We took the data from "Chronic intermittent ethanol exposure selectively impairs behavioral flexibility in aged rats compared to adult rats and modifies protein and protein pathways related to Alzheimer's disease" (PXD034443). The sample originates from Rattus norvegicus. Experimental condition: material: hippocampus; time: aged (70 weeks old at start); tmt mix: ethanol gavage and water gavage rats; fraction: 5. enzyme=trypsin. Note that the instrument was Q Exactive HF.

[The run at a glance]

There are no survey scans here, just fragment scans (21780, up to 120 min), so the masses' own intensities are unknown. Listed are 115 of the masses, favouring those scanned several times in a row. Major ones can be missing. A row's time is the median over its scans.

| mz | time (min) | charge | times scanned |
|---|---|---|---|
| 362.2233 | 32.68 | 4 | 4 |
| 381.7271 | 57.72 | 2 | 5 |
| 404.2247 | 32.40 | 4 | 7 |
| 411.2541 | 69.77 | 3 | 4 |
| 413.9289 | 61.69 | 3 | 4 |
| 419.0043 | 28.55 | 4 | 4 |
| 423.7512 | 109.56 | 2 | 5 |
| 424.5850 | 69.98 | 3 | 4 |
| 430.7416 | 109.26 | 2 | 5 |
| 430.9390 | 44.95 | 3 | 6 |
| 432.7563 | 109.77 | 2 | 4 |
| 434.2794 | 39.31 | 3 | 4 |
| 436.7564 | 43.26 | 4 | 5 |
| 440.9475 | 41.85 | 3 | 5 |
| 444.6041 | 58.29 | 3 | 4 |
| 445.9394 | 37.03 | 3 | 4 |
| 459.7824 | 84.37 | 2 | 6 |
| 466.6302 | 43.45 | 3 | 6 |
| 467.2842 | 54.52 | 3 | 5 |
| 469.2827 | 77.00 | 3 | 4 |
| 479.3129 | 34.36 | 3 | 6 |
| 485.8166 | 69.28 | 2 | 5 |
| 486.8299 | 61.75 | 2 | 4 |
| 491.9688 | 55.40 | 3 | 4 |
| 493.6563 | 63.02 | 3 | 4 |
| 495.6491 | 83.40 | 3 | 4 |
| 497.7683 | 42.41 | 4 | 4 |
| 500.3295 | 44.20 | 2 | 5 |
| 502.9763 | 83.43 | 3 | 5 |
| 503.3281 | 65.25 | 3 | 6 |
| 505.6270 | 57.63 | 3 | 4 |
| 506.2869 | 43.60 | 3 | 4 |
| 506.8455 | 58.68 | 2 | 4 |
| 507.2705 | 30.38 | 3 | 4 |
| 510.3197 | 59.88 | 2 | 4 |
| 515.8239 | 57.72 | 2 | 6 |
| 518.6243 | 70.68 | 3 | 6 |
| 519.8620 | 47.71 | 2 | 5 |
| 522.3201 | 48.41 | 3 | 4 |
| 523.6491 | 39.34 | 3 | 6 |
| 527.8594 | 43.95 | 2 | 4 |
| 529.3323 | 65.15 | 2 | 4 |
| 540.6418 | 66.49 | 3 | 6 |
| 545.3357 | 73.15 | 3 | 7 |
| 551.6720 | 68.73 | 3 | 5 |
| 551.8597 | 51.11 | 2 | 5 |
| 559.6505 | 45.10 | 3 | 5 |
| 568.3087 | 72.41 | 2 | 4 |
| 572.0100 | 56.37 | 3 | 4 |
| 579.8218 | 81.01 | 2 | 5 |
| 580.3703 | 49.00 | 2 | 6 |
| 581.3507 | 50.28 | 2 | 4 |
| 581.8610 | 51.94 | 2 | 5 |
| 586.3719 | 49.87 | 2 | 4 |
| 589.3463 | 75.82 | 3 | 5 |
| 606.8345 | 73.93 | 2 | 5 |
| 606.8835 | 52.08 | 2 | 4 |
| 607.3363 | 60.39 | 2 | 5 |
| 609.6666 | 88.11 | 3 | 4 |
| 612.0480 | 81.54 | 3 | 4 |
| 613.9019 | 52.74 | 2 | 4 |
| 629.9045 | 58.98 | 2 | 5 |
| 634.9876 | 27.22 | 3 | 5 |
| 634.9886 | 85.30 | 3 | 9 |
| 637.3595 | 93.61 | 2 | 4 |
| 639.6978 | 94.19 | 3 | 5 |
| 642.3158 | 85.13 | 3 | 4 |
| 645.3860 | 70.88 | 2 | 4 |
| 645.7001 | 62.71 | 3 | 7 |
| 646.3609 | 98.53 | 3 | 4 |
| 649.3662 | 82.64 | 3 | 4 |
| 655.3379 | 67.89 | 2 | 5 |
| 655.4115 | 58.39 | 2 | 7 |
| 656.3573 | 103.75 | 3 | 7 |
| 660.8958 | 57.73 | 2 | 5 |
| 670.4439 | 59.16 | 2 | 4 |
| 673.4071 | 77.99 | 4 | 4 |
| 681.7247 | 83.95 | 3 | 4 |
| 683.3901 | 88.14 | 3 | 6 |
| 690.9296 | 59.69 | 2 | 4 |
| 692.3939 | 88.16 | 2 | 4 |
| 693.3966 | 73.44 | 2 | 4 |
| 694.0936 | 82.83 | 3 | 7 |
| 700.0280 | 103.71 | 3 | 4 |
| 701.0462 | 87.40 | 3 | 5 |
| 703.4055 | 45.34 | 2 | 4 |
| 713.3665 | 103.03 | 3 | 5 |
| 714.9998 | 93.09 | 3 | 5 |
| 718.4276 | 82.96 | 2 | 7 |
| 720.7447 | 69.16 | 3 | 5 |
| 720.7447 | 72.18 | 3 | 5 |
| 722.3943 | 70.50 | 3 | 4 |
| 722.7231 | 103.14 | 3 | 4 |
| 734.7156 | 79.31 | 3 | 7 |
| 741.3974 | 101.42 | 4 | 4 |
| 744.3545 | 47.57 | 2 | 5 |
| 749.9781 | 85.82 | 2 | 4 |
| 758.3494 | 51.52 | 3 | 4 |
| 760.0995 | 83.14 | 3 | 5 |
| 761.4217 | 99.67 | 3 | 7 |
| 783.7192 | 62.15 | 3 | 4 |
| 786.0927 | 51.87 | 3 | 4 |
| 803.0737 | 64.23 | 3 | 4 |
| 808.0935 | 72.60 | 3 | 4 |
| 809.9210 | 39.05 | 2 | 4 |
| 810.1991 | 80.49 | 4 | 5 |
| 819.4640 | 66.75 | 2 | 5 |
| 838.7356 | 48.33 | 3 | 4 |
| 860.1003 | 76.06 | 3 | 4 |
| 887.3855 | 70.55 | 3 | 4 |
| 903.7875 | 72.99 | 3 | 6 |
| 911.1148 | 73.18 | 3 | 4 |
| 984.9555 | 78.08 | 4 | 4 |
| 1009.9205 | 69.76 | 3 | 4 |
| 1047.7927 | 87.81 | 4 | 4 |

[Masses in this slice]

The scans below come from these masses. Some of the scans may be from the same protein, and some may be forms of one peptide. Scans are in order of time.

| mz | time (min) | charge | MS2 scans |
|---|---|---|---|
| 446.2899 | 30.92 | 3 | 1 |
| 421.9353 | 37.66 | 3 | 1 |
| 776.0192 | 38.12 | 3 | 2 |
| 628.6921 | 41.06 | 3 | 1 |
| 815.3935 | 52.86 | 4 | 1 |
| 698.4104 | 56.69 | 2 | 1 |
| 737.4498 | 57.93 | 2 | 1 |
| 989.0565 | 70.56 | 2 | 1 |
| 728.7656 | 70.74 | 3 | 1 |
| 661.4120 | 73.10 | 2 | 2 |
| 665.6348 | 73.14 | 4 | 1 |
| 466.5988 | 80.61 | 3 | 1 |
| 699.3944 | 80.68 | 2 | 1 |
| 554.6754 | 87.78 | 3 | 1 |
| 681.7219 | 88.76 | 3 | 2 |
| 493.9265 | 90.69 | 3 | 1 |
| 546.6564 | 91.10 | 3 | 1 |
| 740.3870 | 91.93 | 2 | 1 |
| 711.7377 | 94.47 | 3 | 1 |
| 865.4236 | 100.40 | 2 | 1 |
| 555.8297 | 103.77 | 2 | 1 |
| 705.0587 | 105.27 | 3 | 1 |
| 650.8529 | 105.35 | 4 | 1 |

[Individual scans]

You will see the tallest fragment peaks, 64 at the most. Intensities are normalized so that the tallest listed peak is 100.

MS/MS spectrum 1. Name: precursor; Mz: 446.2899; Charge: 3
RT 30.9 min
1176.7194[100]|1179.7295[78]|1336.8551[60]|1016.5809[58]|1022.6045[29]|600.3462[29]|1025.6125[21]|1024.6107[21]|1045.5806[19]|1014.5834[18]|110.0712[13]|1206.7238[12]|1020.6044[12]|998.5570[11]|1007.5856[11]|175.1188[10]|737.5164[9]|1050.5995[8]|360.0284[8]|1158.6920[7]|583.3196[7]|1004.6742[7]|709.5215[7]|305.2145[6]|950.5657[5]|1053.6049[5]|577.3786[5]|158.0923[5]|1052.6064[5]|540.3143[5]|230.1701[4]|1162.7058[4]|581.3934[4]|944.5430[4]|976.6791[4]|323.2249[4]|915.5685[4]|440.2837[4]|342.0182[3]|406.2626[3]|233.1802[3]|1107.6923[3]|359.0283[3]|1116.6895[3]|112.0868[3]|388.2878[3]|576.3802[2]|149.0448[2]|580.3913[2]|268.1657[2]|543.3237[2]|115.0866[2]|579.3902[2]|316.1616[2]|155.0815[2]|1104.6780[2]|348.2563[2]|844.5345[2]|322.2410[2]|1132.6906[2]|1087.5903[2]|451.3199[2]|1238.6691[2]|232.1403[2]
Peptide call: (+304.21)-K(+304.21)PGLTGR (0.90)
Source protein: E3 ubiquitin-protein ligase (Ubr2, D5MTH0)
Interpreted peaks: 175.12 y1, 232.14 y2, 600.35 y6, 737.52 b1, 1004.67 b4, 158.09 y1-NH3, 316.16 y3-NH3, 583.32 y6-NH3, 709.52 a1, 976.68 a4, 440.28 p-H2O^3, 1336.86 p, 112.09 immonium R-NH3, 305.21 cleaved tag

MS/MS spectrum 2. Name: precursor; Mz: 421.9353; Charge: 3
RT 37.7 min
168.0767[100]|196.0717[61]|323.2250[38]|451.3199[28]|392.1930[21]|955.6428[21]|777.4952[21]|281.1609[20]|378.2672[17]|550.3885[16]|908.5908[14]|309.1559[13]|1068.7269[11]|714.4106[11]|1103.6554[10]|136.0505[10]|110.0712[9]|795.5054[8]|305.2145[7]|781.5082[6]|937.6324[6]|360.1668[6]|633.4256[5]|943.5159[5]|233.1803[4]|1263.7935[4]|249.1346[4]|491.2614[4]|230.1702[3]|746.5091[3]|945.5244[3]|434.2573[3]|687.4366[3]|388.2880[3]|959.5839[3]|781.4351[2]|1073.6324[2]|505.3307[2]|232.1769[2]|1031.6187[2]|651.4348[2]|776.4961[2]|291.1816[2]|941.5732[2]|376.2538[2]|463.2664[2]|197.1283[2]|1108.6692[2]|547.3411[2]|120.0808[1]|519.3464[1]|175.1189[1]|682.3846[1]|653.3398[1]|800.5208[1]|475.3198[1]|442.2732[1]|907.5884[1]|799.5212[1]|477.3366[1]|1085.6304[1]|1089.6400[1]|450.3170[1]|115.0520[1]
Peptide call: no peptide assigned

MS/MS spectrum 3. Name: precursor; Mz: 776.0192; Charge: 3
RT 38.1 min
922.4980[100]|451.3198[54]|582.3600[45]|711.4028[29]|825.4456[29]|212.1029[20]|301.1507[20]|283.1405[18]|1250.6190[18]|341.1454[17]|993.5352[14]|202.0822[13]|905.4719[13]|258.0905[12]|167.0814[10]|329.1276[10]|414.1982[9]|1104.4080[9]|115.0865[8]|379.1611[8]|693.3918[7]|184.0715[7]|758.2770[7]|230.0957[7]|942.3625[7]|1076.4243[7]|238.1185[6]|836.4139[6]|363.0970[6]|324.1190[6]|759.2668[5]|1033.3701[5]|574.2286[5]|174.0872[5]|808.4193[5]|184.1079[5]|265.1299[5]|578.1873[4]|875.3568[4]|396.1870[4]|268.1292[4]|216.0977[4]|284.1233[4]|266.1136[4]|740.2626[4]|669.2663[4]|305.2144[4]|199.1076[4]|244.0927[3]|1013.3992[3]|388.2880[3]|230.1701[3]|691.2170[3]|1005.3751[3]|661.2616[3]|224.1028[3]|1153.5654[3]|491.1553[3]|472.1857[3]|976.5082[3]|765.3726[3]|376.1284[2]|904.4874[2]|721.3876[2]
Peptide call: NSVPTSQC(+57.02)SDPC(+57.02)APNEMK(+304.21) (0.99)
Source protein: Metabotropic glutamate receptor 3 (Grm3, P31422)
Interpreted peaks: 451.32 y1, 582.36 y2, 711.40 y3, 825.45 y4, 922.50 y5, 993.54 y6, 1153.57 y7, 1250.62 y8, 202.08 b2, 301.15 b3, 1076.42 b10, 693.39 y3-H2O, 808.42 y4-NH3, 904.49 y5-H2O, 905.47 y5-NH3, 976.51 y6-NH3, 184.07 b2-H2O, 283.14 b3-H2O, 284.12 b3-NH3, 174.09 a2, 184.11 int PN-CO, 199.11 int PT, 212.10 int PN, 216.10 int SQ, 230.10 int PC(+57.02)-CO, 244.09 int NE, 258.09 int PC(+57.02), 329.13 int PC(+57.02)A, 341.15 int PNE, 363.10 int C(+57.02)SD, 376.13 int SQC(+57.02), 414.20 int PTSQ, 472.19 int PNEM, 491.16 int QC(+57.02)SD, 574.23 int PTSQC(+57.02), 661.26 int PTSQC(+57.02)S, 669.27 int PC(+57.02)APNE, 305.21 cleaved tag

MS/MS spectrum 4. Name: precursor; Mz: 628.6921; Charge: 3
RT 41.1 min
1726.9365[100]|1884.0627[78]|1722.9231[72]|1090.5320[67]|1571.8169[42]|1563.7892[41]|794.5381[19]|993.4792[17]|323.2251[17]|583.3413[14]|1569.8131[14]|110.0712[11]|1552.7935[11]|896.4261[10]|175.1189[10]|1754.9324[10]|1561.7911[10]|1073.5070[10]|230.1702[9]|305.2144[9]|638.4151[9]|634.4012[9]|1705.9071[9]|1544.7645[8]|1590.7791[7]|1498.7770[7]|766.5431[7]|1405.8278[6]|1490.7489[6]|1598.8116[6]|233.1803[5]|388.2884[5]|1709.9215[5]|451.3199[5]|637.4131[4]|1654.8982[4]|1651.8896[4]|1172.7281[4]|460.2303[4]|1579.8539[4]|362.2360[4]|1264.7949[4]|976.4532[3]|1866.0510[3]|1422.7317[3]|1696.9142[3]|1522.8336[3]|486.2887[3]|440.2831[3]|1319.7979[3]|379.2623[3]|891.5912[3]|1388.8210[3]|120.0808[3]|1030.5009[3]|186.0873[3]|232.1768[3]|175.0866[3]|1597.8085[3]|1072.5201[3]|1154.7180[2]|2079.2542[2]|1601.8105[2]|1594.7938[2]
Peptide call: (+304.21)-GK(+304.21)PPPSFSW(+15.99)TR (0.75)
Source protein: Neuronal cell adhesion molecule (Nrcam, P97686), if the peptide is right
Interpreted peaks: 175.12 y1, 896.43 y7, 993.48 y8, 1090.53 y9, 1522.83 y10, 362.24 b1, 794.54 b2, 891.59 b3, 1172.73 b6, 1319.80 b7, 460.23 y3-H2O, 976.45 y8-NH3, 1072.52 y9-H2O, 1073.51 y9-NH3, 1154.72 b6-H2O, 1388.82 b8-H2O, 766.54 a2, 1884.06 p, 120.08 immonium F, 305.21 cleaved tag

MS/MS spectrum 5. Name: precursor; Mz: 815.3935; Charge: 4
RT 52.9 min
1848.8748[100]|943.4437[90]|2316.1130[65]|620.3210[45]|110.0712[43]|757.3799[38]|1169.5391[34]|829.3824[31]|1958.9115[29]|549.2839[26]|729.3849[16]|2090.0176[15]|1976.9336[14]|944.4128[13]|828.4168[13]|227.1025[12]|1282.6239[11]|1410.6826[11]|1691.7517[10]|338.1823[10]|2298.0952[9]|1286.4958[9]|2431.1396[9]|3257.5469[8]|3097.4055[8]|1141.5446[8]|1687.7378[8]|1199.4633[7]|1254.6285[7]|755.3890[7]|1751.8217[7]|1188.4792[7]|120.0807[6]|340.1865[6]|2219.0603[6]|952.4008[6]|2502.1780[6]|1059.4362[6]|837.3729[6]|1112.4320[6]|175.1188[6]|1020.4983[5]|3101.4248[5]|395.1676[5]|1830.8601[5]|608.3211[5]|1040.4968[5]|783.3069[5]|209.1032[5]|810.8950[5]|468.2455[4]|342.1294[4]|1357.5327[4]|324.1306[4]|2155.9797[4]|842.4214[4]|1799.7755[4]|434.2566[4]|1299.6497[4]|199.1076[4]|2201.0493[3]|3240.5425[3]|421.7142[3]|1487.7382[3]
Peptide call: (+304.21)-EDAHADPEIQPMK(+304.21)EDDGTFGEYR (0.99)
Source protein: a variant or close relative of Neuronal cell adhesion molecule (Nrcam, P97686)
Interpreted peaks: 175.12 y1, 338.18 y2, 829.38 y7, 944.41 y8, 1059.44 y9, 1188.48 y10, 810.90 y11^2, 1751.82 y12, 1848.87 y13, 1976.93 y14, 2090.02 y15, 2219.06 y16, 2316.11 y17, 2431.14 y18, 2502.18 y19, 434.26 b1, 549.28 b2, 620.32 b3, 757.38 b4, 828.42 b5, 943.44 b6, 1040.50 b7, 1169.54 b8, 1282.62 b9, 1410.68 b10, 1830.86 y13-H2O, 1958.91 y14-H2O, 2201.05 y16-H2O, 729.38 a4, 1141.54 a8, 1254.63 a9, 199.11 int PE-CO, 209.10 int AH, 227.10 int PE, 324.13 int DAH, 340.19 int PEI, 342.13 int DPE, 395.17 int DAHA, 468.25 int PEIQ, 1020.50 int PMK(+304.21)EDD, 110.07 immonium H, 120.08 immonium F
Further peaks fit a co-eluting peptide: (+304.21)-ESSFSSC(+57.02)ASSC(+57.02)DFDDEGVR (3+, m/z 816.01): 608.32 b3, 755.39 b4, 837.37 y7, 842.42 b5, 952.40 y8, 1112.43 y9, 1199.46 y10, 1286.50 y11, 1357.53 y12

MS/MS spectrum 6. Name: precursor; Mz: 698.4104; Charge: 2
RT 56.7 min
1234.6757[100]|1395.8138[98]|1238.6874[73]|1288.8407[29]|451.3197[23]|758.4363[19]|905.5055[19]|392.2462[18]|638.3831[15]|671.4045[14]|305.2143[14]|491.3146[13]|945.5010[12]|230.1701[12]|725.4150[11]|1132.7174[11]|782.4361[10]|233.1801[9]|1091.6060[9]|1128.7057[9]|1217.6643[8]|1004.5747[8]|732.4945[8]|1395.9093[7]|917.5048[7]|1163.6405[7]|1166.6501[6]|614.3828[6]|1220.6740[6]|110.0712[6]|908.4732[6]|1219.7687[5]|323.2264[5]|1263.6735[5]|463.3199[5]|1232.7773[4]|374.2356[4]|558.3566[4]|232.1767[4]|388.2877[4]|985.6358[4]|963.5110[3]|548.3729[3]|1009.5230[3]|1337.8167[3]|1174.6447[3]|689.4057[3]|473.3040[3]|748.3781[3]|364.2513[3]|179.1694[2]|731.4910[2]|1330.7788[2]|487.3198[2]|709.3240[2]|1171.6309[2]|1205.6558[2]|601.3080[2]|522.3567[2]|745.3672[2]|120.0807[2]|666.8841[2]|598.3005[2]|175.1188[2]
Peptide call: (+304.21)-SVFSGYK(+304.21) (0.99)
Source protein: F-actin monooxygenase (Mical3, A0A8I6A4K7)
Interpreted peaks: 451.32 y1, 614.38 y2, 671.40 y3, 758.44 y4, 905.51 y5, 1004.57 y6, 392.25 b1, 491.31 b2, 638.38 b3, 725.42 b4, 782.44 b5, 945.50 b6, 473.30 b2-H2O, 364.25 a1, 463.32 a2, 917.50 a6, 689.41 p-H2O^2, 1395.81 p, 120.08 immonium F, 305.21 cleaved tag

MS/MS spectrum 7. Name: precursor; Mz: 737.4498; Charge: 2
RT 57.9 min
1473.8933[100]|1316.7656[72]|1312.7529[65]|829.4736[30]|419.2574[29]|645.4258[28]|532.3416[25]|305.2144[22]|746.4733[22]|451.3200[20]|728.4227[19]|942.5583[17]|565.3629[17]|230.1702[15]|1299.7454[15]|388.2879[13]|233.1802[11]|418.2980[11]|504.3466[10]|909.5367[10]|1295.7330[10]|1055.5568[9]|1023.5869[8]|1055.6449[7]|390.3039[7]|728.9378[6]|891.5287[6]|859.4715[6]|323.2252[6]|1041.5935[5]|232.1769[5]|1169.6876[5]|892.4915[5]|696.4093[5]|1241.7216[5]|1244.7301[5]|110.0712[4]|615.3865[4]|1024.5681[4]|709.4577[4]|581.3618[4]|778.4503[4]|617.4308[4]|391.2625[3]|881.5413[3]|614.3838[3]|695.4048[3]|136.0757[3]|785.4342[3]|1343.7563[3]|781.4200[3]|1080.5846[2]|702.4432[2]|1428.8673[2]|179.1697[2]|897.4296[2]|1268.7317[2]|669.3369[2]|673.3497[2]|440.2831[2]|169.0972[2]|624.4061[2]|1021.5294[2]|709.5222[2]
Peptide call: (+304.21)-NILTYNK(+304.21) (0.99)
Source protein: Axin interactor, dorsalization-associated protein (Aida, B1WBV1)
Interpreted peaks: 451.32 y1, 565.36 y2, 728.42 y3, 829.47 y4, 942.56 y5, 1055.64 y6, 419.26 b1, 532.34 b2, 645.43 b3, 746.47 b4, 909.54 b5, 1023.59 b6, 891.53 b5-H2O, 391.26 a1, 504.35 a2, 617.43 a3, 881.54 a5, 728.94 p-NH3^2, 1473.89 p, 136.08 immonium Y, 305.21 cleaved tag

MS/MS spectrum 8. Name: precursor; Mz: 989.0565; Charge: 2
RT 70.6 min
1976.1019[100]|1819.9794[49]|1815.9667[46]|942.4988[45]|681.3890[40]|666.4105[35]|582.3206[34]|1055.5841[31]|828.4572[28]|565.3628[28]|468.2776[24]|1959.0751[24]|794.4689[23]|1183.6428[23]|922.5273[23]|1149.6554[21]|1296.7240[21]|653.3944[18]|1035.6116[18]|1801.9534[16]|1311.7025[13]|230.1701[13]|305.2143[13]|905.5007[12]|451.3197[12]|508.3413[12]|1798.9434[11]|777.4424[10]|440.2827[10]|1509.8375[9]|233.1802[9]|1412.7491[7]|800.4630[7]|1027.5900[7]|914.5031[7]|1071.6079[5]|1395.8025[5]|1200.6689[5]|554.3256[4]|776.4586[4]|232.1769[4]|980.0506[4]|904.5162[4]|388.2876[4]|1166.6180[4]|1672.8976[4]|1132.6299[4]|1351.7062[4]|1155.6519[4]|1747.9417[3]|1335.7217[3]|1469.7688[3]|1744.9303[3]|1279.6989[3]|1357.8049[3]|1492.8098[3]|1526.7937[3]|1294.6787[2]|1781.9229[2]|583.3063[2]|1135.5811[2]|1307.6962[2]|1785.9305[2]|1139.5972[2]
Peptide call: (+304.21)-YNVFNLQQTGGK(+304.21) (0.99)
Source protein: Metabotropic glutamate receptor 3 (Grm3, P31422)
Interpreted peaks: 451.32 y1, 508.34 y2, 565.36 y3, 666.41 y4, 794.47 y5, 922.53 y6, 1035.61 y7, 1149.66 y8, 1296.72 y9, 1395.80 y10, 1509.84 y11, 468.28 b1, 582.32 b2, 681.39 b3, 828.46 b4, 942.50 b5, 1055.58 b6, 1183.64 b7, 1311.70 b8, 1412.75 b9, 1469.77 b10, 1526.79 b11, 776.46 y5-H2O, 777.44 y5-NH3, 904.52 y6-H2O, 905.50 y6-NH3, 1132.63 y8-NH3, 1279.70 y9-NH3, 1492.81 y11-NH3, 1166.62 b7-NH3, 1294.68 b8-NH3, 440.28 a1, 554.33 a2, 653.39 a3, 800.46 a4, 914.50 a5, 1027.59 a6, 1155.65 a7, 980.05 p-H2O^2, 305.21 cleaved tag

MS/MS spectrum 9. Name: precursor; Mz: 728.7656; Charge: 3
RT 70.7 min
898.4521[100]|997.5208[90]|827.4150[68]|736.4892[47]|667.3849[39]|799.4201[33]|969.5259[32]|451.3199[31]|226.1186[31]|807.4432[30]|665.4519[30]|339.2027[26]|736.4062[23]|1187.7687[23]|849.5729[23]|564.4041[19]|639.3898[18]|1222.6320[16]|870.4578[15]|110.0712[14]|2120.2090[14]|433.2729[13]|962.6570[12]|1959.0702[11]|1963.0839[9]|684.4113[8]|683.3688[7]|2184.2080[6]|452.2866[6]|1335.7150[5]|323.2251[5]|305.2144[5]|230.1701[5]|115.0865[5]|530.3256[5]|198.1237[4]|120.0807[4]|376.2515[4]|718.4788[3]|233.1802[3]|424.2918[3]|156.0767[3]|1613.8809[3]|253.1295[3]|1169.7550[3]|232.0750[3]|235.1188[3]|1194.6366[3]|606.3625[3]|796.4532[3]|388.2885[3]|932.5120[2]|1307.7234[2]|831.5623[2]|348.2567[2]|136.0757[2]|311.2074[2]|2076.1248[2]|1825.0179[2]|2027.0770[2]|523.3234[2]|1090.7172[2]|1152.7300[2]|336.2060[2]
Peptide call: (+304.21)-AGPHC(+57.02)AVPQLIATLK(+304.21) (0.99)
Source protein: Platelet factor 4 (Pf4, P06765)
Interpreted peaks: 451.32 y1, 564.40 y2, 665.45 y3, 736.49 y4, 849.57 y5, 962.66 y6, 1090.72 y7, 1187.77 y8, 376.25 b1, 433.27 b2, 530.33 b3, 667.38 b4, 827.42 b5, 898.45 b6, 997.52 b7, 1222.63 b9, 1335.72 b10, 718.48 y4-H2O, 831.56 y5-H2O, 1169.76 y8-H2O, 348.26 a1, 639.39 a4, 799.42 a5, 870.46 a6, 969.53 a7, 1194.64 a9, 1307.72 a10, 198.12 int PQ-CO, 226.12 int PQ, 232.08 int C(+57.02)A, 235.12 int PH, 339.20 int PQL, 452.29 int PQLI, 523.32 int PQLIA, 110.07 immonium H, 305.21 cleaved tag

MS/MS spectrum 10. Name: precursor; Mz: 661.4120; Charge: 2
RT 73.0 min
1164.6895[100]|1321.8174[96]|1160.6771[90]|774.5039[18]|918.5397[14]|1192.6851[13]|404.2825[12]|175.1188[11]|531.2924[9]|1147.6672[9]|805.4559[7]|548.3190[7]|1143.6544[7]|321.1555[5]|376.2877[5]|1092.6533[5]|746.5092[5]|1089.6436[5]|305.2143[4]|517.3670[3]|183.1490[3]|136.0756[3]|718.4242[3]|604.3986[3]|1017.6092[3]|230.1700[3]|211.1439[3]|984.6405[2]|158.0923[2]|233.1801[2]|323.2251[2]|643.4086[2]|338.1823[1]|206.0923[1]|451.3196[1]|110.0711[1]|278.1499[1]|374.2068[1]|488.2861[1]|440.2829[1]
Peptide call: (+304.21)-VISGIPIYR (0.99)
Source protein: 2-oxoisovalerate dehydrogenase subunit alpha, mitochondrial (Bckdha, P11960)
Interpreted peaks: 175.12 y1, 338.18 y2, 548.32 y4, 718.42 y6, 805.46 y7, 918.54 y8, 404.28 b1, 517.37 b2, 604.40 b3, 774.50 b5, 984.64 b7, 158.09 y1-NH3, 321.16 y2-NH3, 531.29 y4-NH3, 643.41 b4-H2O, 376.29 a1, 746.51 a5, 1321.82 p, 374.21 int PIY, 136.08 immonium Y, 305.21 cleaved tag

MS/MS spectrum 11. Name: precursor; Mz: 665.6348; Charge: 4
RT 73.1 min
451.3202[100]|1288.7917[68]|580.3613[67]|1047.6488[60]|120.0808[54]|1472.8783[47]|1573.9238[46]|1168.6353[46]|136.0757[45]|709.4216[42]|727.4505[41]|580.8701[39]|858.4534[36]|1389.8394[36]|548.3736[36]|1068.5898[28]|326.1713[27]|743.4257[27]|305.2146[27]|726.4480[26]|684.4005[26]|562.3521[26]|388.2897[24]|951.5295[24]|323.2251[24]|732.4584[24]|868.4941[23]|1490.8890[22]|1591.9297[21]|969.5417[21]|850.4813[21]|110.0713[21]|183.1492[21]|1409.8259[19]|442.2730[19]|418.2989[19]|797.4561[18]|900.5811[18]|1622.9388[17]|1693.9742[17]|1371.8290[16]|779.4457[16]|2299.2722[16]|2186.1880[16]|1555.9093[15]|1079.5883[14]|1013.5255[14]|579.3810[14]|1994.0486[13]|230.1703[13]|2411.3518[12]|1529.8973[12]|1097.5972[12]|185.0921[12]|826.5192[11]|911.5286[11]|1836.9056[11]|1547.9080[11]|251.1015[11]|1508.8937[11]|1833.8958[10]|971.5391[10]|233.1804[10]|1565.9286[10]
Peptide call: (+304.21)-K(+304.21)YFLQTTTPLDYEK(+304.21) (0.99)
Source protein: Protocadherin 1 (Pcdh1, A0A0G2K6T9)
Interpreted peaks: 451.32 y1, 580.36 y2, 743.43 y3, 858.45 y4, 971.54 y5, 1068.59 y6, 900.58 b2, 1047.65 b3, 580.87 b4^2, 1288.79 b5, 1389.84 b6, 1490.89 b7, 1591.93 b8, 562.35 y2-H2O, 1371.83 b6-H2O, 1472.88 b7-H2O, 1573.92 b8-H2O, 326.17 int PLD, 120.08 immonium F, 136.08 immonium Y, 305.21 cleaved tag

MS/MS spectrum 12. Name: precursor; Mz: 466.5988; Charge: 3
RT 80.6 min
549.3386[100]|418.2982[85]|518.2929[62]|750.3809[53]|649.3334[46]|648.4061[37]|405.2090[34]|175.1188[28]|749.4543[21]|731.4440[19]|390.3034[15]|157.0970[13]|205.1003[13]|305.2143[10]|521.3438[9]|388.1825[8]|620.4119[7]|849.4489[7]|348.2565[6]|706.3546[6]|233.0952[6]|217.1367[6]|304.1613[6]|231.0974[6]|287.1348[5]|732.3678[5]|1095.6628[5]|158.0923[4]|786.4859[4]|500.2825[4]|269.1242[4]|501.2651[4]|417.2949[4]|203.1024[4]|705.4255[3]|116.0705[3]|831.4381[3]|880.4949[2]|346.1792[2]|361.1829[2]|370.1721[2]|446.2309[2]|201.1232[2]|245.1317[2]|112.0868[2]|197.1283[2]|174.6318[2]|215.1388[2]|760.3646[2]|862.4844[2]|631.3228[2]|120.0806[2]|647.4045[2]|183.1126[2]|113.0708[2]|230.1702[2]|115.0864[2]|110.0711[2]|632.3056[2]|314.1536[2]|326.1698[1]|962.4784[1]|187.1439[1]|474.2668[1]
Peptide call: (+304.21)-LMVTMLTER (0.99)
Source protein: Liprin-alpha-3 (Ppfia3, Q91Z79)
Interpreted peaks: 175.12 y1, 304.16 y2, 405.21 y3, 518.29 y4, 649.33 y5, 750.38 y6, 849.45 y7, 418.30 b1, 549.34 b2, 648.41 b3, 749.45 b4, 880.49 b5, 158.09 y1-NH3, 287.13 y2-NH3, 388.18 y3-NH3, 500.28 y4-H2O, 501.27 y4-NH3, 631.32 y5-H2O, 632.31 y5-NH3, 732.37 y6-H2O, 831.44 y7-H2O, 962.48 y8-H2O, 731.44 b4-H2O, 862.48 b5-H2O, 390.30 a1, 521.34 a2, 620.41 a3, 183.11 int VT-H2O, 187.14 int LT-CO, 197.13 int LT-H2O, 201.12 int VT, 203.10 int TE-CO, 205.10 int TM-CO, 215.14 int LT, 217.14 int ML-CO, 231.10 int TE, 233.10 int TM, 245.13 int ML, 346.18 int TML, 112.09 immonium R-NH3, 305.21 cleaved tag

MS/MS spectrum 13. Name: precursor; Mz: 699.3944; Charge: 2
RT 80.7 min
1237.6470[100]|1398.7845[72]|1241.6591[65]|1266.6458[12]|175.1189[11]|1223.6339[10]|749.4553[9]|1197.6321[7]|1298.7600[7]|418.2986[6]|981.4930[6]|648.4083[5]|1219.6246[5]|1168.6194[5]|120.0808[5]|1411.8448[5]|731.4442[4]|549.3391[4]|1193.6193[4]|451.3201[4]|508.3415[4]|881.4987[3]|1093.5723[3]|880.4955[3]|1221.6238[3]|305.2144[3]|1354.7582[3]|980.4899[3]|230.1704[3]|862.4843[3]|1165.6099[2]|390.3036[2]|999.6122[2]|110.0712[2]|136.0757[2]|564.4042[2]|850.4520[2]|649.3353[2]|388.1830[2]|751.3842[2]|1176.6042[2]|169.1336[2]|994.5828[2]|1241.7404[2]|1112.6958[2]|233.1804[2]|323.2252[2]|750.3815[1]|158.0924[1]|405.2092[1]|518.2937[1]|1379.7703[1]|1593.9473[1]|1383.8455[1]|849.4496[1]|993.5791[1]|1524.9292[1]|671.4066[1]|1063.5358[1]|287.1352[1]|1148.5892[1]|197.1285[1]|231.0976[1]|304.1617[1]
The same neutral mass as scan 12, in a different charge state and at about the same time. Shared peaks include scan 12's b5, y1, y2, y3, y4, y5, y6 and y7.
Peptide call: (+304.21)-LMVTMLTER (0.99)
Source protein: Liprin-alpha-3 (Ppfia3, Q91Z79)
Interpreted peaks: 175.12 y1, 304.16 y2, 405.21 y3, 518.29 y4, 649.34 y5, 750.38 y6, 849.45 y7, 980.49 y8, 418.30 b1, 549.34 b2, 648.41 b3, 749.46 b4, 880.50 b5, 993.58 b6, 158.09 y1-NH3, 287.14 y2-NH3, 388.18 y3-NH3, 731.44 b4-H2O, 862.48 b5-H2O, 390.30 a1, 305.21 cleaved tag, 881.50 b5 isotope

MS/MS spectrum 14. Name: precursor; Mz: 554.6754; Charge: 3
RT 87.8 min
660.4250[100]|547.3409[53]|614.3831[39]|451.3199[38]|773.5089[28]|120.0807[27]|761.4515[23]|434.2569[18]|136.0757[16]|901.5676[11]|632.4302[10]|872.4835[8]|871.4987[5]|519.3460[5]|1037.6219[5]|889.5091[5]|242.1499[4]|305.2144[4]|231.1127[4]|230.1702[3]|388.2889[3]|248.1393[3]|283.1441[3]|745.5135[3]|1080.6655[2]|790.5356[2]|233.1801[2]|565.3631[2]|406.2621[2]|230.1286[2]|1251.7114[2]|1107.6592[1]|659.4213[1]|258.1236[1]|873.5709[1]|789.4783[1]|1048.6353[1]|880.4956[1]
Peptide call: (+304.21)-ELLIQFYK(+304.21) (0.99)
Source protein: Protein argonaute-1 (Ago1, D4AC38)
Interpreted peaks: 451.32 y1, 614.38 y2, 761.45 y3, 889.51 y4, 434.26 b1, 547.34 b2, 660.43 b3, 773.51 b4, 901.57 b5, 1048.64 b6, 871.50 y4-H2O, 872.48 y4-NH3, 406.26 a1, 519.35 a2, 632.43 a3, 745.51 a4, 873.57 a5, 242.15 int IQ, 120.08 immonium F, 136.08 immonium Y, 305.21 cleaved tag

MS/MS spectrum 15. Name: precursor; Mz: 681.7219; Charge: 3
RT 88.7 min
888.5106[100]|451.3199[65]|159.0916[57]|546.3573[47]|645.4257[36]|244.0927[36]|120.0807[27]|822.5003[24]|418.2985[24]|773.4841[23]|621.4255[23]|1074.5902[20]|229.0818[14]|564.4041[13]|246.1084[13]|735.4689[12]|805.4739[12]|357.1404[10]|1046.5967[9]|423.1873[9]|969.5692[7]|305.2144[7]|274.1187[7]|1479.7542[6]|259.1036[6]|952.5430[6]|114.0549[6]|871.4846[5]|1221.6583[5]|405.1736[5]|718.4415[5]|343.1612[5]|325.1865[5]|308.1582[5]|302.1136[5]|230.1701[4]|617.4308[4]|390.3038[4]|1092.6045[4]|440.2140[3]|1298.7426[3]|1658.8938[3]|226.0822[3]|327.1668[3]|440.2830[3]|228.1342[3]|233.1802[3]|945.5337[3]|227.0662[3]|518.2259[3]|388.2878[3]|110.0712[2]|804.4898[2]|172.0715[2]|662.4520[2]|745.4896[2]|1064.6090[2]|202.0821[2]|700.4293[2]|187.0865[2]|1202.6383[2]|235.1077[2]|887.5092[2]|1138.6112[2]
Peptide call: (+304.21)-IQVQDWFSNGIK(+304.21) (0.99)
Source protein: RCR-type E3 ubiquitin transferase (Mycbp2, A0A8I6A2N3)
Interpreted peaks: 451.32 y1, 564.40 y2, 621.43 y3, 735.47 y4, 822.50 y5, 969.57 y6, 418.30 b1, 546.36 b2, 645.43 b3, 773.48 b4, 888.51 b5, 1074.59 b6, 1221.66 b7, 1479.75 b10, 718.44 y4-NH3, 804.49 y5-H2O, 805.47 y5-NH3, 952.54 y6-NH3, 1138.61 y7-NH3, 871.48 b5-NH3, 390.30 a1, 617.43 a3, 745.49 a4, 1046.60 a6, 172.07 int NG, 202.08 int SN, 228.13 int QV, 235.11 int FS, 244.09 int QD, 259.10 int SNG, 274.12 int DW-CO, 302.11 int DW, 343.16 int VQD, 120.08 immonium F, 159.09 immonium W, 305.21 cleaved tag

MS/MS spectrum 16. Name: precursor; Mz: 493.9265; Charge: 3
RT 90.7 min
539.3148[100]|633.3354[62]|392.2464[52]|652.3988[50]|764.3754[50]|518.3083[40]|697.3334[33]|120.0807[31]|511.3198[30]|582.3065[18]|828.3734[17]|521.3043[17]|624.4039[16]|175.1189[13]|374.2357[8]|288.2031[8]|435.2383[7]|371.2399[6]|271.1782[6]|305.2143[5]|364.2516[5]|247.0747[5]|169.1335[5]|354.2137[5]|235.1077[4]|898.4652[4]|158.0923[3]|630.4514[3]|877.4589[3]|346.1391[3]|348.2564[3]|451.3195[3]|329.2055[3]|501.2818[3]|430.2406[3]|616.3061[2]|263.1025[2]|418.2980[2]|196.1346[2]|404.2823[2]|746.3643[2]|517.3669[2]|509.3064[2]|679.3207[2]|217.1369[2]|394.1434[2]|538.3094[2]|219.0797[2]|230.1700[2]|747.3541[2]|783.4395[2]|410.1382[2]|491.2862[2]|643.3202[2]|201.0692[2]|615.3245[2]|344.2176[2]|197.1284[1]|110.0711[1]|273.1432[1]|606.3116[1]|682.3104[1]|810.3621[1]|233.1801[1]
Peptide call: (+304.21)-SFLMDFM(+15.99)LR (0.99)
Source protein: Atlastin-1 (Atl1, Q6PST4)
Interpreted peaks: 175.12 y1, 288.20 y2, 435.24 y3, 582.31 y4, 697.33 y5, 828.37 y6, 392.25 b1, 539.31 b2, 652.40 b3, 783.44 b4, 898.47 b5, 158.09 y1-NH3, 271.18 y2-NH3, 371.24 y3-CH4SO, 518.31 y4-CH4SO, 633.34 y5-CH4SO, 679.32 y5-H2O, 764.38 y6-CH4SO, 810.36 y6-H2O, 877.46 y7-CH4SO, 521.30 b2-H2O, 364.25 a1, 511.32 a2, 624.40 a3, 219.08 int MD-CO, 235.11 int DF-CO, 247.07 int MD, 263.10 int DF, 394.14 int MDF, 410.14 int DFM(+15.99), 120.08 immonium F, 305.21 cleaved tag

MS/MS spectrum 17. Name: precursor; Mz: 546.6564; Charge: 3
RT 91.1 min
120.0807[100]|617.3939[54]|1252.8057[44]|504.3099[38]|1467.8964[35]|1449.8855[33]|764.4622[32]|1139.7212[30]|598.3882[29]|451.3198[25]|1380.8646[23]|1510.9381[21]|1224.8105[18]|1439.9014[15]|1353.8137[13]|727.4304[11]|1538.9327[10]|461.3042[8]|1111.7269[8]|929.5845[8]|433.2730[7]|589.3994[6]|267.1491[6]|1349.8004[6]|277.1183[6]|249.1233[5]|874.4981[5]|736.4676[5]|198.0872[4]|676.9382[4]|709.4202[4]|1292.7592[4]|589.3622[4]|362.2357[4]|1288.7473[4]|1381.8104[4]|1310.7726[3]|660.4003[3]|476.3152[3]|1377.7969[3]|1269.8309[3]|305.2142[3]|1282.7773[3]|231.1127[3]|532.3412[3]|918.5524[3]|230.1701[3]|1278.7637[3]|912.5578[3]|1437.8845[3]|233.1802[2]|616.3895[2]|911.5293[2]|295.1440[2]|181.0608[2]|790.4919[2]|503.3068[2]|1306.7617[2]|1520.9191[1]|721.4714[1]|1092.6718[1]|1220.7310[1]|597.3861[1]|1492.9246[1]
Peptide call: (+304.21)-GAAIFFEFK(+304.21) (0.99)
Source protein: Axin interactor, dorsalization-associated protein (Aida, B1WBV1)
Interpreted peaks: 451.32 y1, 598.39 y2, 727.43 y3, 874.50 y4, 362.24 b1, 433.27 b2, 504.31 b3, 617.39 b4, 764.46 b5, 911.53 b6, 709.42 y3-H2O, 476.32 a3, 589.40 a4, 736.47 a5, 249.12 int FE-CO, 267.15 int FF-CO, 277.12 int FE, 295.14 int FF, 120.08 immonium F, 305.21 cleaved tag

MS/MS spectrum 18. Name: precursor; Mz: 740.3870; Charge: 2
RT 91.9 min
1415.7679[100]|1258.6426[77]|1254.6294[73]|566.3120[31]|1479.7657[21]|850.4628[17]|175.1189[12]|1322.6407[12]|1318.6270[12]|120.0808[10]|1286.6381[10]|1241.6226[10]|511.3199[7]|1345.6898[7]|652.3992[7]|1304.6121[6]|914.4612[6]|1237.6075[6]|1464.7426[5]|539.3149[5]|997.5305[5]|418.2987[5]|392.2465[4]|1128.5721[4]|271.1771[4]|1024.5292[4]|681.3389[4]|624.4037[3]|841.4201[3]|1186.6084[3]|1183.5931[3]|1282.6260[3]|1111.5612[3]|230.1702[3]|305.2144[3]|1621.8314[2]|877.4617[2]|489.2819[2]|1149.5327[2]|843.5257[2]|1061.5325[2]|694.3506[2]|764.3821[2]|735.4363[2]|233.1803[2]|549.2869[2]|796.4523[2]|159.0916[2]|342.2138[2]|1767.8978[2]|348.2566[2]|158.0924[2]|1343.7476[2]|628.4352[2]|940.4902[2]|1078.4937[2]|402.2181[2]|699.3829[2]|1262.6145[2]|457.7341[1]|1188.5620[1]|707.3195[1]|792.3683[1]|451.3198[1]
Same neutral mass as scan 16, at another charge. A modification may sit on another residue here, which would move the fragments between the two sites. Shared peaks include that scan's b1, b2, b3 and y1.
Peptide call: (+304.21)-SFLM(+15.99)DFMLR (0.99)
Source protein: Atlastin-1 (Atl1, Q6PST4)
Interpreted peaks: 175.12 y1, 566.31 y4, 681.34 y5, 392.25 b1, 539.31 b2, 652.40 b3, 914.46 b5, 1061.53 b6, 158.09 y1-NH3, 271.18 y2-NH3, 402.22 y3-NH3, 549.29 y4-NH3, 877.46 y7-CH4SO, 1024.53 y8-CH4SO, 735.44 b4-CH4SO, 850.46 b5-CH4SO, 997.53 b6-CH4SO, 1128.57 b7-CH4SO, 511.32 a2, 624.40 a3, 1479.77 p, 120.08 immonium F, 305.21 cleaved tag
Further peaks fit a co-eluting peptide: (+304.21)-IPLSQLLASDNMTINQR (3+, m/z 740.08): 628.44 b3, 843.53 b5, 1078.49 y9, 1149.53 y10, 1262.61 y11

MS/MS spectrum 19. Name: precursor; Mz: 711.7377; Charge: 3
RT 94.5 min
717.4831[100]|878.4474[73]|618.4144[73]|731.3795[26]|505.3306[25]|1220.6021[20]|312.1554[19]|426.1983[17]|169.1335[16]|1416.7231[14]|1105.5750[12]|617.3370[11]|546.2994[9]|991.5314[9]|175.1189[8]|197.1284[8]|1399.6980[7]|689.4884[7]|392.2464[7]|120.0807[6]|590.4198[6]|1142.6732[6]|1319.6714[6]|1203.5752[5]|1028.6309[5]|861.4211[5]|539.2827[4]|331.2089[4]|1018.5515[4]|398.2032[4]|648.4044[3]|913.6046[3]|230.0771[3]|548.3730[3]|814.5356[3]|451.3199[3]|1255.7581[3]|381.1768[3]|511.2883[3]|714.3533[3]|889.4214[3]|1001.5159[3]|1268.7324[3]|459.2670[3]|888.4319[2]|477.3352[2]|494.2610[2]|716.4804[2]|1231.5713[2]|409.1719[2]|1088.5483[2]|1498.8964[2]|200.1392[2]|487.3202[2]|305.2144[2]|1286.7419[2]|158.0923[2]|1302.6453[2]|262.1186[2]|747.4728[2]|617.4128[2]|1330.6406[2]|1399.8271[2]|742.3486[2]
Peptide call: (+304.21)-SLLVPVDNIFNASQGVR (0.99)
Source protein: RCR-type E3 ubiquitin transferase (Mycbp2, A0A8I6A2N3)
Interpreted peaks: 175.12 y1, 331.21 y3, 459.27 y4, 546.30 y5, 617.34 y6, 731.38 y7, 878.45 y8, 991.53 y9, 1105.58 y10, 1220.60 y11, 1319.67 y12, 1416.72 y13, 392.25 b1, 505.33 b2, 618.41 b3, 717.48 b4, 814.54 b5, 913.60 b6, 1028.63 b7, 1142.67 b8, 1255.76 b9, 158.09 y1-NH3, 714.35 y7-NH3, 861.42 y8-NH3, 1088.55 y10-NH3, 1203.58 y11-NH3, 1302.65 y12-NH3, 1399.70 y13-NH3, 487.32 b2-H2O, 477.34 a2, 590.42 a3, 689.49 a4, 169.13 int VP-CO, 197.13 int VP, 230.08 int DN, 262.12 int FN, 312.16 int PVD, 426.20 int PVDN, 539.28 int PVDNI, 120.08 immonium F, 305.21 cleaved tag

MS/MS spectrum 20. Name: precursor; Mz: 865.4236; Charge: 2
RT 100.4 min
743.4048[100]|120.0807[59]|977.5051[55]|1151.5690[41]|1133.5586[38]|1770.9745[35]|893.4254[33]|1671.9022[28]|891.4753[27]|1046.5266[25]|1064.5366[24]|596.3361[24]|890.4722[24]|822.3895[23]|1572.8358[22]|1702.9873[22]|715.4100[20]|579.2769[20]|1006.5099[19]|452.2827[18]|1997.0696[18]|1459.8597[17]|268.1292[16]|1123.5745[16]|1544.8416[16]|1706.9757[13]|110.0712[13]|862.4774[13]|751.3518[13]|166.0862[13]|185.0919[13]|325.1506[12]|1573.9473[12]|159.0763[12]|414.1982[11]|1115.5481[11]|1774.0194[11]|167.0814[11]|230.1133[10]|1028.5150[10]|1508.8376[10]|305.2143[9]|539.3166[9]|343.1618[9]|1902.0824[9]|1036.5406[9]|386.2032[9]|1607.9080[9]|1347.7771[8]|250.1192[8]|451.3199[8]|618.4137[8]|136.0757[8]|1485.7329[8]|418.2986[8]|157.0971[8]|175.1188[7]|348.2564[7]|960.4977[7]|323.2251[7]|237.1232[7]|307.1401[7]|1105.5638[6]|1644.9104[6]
Peptide call: (+304.21)-FSGFFSSSPSTGAF (0.99)
Source protein: Pleckstrin homology domain-containing family G member 5 (Plekhg5, Q6RFZ7)
Interpreted peaks: 166.09 y1, 237.12 y2, 579.28 y6, 452.28 b1, 539.32 b2, 596.34 b3, 743.40 b4, 890.47 b5, 977.51 b6, 1064.54 b7, 1151.57 b8, 1046.53 b7-H2O, 1133.56 b8-H2O, 715.41 a4, 862.48 a5, 1036.54 a7, 1123.57 a8, 157.10 int SP-CO, 159.08 int TG, 167.08 int SP-H2O, 185.09 int SP, 230.11 int TGA, 343.16 int PSTG, 414.20 int PSTGA, 120.08 immonium F, 305.21 cleaved tag

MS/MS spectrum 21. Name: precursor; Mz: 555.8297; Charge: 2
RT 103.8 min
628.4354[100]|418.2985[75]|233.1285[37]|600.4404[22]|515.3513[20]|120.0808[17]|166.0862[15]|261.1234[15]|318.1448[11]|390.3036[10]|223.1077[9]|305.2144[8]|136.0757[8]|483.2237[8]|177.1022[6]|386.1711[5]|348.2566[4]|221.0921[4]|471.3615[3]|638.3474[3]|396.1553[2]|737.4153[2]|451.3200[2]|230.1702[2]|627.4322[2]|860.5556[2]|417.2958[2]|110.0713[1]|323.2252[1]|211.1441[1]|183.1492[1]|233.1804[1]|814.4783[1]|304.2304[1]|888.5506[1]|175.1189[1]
Peptide call: (+304.21)-LPLPYGF (0.99)
Source protein: Protein phosphatase 1G (Ppm1g, F1LNI5)
Interpreted peaks: 166.09 y1, 223.11 y2, 386.17 y3, 483.22 y4, 418.30 b1, 515.35 b2, 628.44 b3, 888.55 b5, 390.30 a1, 600.44 a3, 860.56 a5, 183.15 int PL-CO, 211.14 int PL, 221.09 int YG, 233.13 int PY-CO, 261.12 int PY, 318.14 int PYG, 120.08 immonium F, 136.08 immonium Y, 305.21 cleaved tag

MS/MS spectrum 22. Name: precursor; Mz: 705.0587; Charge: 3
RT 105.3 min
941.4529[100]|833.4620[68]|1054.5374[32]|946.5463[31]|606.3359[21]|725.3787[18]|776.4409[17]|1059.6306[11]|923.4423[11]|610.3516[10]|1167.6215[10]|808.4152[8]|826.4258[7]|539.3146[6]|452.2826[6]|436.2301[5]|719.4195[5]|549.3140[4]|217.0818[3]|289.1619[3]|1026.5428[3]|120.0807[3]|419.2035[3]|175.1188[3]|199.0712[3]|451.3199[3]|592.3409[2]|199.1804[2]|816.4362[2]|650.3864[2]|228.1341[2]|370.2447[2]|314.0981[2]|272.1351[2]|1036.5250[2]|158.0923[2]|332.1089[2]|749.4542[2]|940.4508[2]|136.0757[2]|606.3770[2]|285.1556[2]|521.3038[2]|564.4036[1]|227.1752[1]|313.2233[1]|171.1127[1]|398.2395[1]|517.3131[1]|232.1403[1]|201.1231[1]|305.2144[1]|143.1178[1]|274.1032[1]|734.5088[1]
Peptide call: (+304.21)-FSADTDILLGGLGLFGGR (0.99)
Source protein: RCR-type E3 ubiquitin transferase (Mycbp2, A0A8I6A2N3)
Interpreted peaks: 175.12 y1, 232.14 y2, 289.16 y3, 436.23 y4, 549.31 y5, 606.34 y6, 719.42 y7, 776.44 y8, 833.46 y9, 946.55 y10, 1059.63 y11, 452.28 b1, 539.31 b2, 610.35 b3, 725.38 b4, 826.43 b5, 941.45 b6, 1054.54 b7, 1167.62 b8, 158.09 y1-NH3, 272.14 y3-NH3, 419.20 y4-NH3, 816.44 y9-NH3, 521.30 b2-H2O, 592.34 b3-H2O, 808.42 b5-H2O, 923.44 b6-H2O, 1036.53 b7-H2O, 1026.54 a7, 143.12 int LG-CO, 171.11 int LG, 199.07 int DT-H2O, 199.18 int IL-CO, 217.08 int DT, 227.18 int IL, 228.13 int LGG, 274.10 int SAD, 285.16 int GGLG, 314.10 int DTD-H2O, 332.11 int DTD, 120.08 immonium F, 305.21 cleaved tag

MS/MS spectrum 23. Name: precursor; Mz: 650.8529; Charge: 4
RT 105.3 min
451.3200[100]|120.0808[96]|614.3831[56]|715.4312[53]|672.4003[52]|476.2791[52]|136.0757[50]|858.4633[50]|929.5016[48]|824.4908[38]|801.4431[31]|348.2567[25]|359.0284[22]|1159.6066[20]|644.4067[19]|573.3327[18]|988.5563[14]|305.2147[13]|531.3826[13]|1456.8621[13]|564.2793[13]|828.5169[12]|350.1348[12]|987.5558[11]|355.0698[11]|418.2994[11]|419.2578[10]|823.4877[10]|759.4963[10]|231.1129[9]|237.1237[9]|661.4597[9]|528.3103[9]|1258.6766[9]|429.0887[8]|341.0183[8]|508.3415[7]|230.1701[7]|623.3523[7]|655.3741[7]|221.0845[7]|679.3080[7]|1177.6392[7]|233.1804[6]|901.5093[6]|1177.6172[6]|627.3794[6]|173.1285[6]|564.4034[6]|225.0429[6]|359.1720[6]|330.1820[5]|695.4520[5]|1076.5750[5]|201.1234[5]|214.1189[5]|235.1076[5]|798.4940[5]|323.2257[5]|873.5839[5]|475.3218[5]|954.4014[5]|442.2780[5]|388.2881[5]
Peptide call: (+304.21)-NGPVEGAFTVFSDFLTYK(+304.21) (0.99)
Source protein: Cathepsin B (Ctsb, P00787)
Interpreted peaks: 451.32 y1, 614.38 y2, 715.43 y3, 828.52 y4, 1177.64 y7, 419.26 b1, 476.28 b2, 573.33 b3, 672.40 b4, 801.44 b5, 858.46 b6, 929.50 b7, 1076.58 b8, 1177.62 b9, 655.37 b4-NH3, 1159.61 b9-H2O, 1258.68 b10-H2O, 644.41 a4, 901.51 a7, 173.13 int TV-CO, 201.12 int TV, 235.11 int FS, 350.13 int FSD, 120.08 immonium F, 136.08 immonium Y, 305.21 cleaved tag

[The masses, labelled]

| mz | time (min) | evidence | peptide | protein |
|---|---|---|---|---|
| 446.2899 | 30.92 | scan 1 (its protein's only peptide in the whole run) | (+304.21)-K(+304.21)PGLTGR | Ubr2 (rests on one peptide) |
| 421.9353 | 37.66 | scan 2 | unlabelled | - |
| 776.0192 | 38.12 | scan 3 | NSVPTSQC(+57.02)SDPC(+57.02)APNEMK(+304.21) | Grm3 |
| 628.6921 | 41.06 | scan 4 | (+304.21)-GK(+304.21)PPPSFSW(+15.99)TR (uncertain) | Nrcam, if the peptide is right |
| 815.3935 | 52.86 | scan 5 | (+304.21)-EDAHADPEIQPMK(+304.21)EDDGTFGEYR | a variant or close relative of Nrcam |
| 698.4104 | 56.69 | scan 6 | (+304.21)-SVFSGYK(+304.21) | Mical3 |
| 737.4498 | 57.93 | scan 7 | (+304.21)-NILTYNK(+304.21) | Aida |
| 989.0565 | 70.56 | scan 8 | (+304.21)-YNVFNLQQTGGK(+304.21) | Grm3 |
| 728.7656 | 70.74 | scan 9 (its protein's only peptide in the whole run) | (+304.21)-AGPHC(+57.02)AVPQLIATLK(+304.21) | Pf4 (rests on one peptide) |
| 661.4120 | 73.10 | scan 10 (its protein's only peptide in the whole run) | (+304.21)-VISGIPIYR | Bckdha (rests on one peptide) |
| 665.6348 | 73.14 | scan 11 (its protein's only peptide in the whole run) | (+304.21)-K(+304.21)YFLQTTTPLDYEK(+304.21) | Pcdh1 (rests on one peptide) |
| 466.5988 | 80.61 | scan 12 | (+304.21)-LMVTMLTER | Ppfia3 |
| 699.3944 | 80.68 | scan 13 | (+304.21)-LMVTMLTER | Ppfia3 |
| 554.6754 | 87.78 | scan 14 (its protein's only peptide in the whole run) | (+304.21)-ELLIQFYK(+304.21) | Ago1 (rests on one peptide) |
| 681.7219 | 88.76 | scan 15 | (+304.21)-IQVQDWFSNGIK(+304.21) | Mycbp2 |
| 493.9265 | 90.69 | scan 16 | (+304.21)-SFLMDFM(+15.99)LR | Atl1 |
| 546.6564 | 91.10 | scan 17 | (+304.21)-GAAIFFEFK(+304.21) | Aida |
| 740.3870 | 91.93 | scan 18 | (+304.21)-SFLM(+15.99)DFMLR | Atl1 |
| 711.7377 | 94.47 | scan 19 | (+304.21)-SLLVPVDNIFNASQGVR | Mycbp2 |
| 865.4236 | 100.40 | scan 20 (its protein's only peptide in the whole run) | (+304.21)-FSGFFSSSPSTGAF | Plekhg5 (rests on one peptide) |
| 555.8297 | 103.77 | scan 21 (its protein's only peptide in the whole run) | (+304.21)-LPLPYGF | Ppm1g (rests on one peptide) |
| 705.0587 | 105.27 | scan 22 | (+304.21)-FSADTDILLGGLGLFGGR | Mycbp2 |
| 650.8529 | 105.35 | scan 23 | (+304.21)-NGPVEGAFTVFSDFLTYK(+304.21) | Ctsb |

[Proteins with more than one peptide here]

- Scans 3 and 8: 2 peptides of Metabotropic glutamate receptor 3 (Grm3, P31422). These scans cover residues 466-477 and 502-519 of its 879 residues.
- Scans 7 and 17: 2 peptides of Axin interactor, dorsalization-associated protein (Aida, B1WBV1). These scans cover residues 100-106 and 235-243 of its 305 residues.
- Scans 15, 19 and 22: 3 peptides of RCR-type E3 ubiquitin transferase (Mycbp2, A0A8I6A2N3). These scans cover residues 451-462, 1372-1389 and 2661-2677 of its 4865 residues.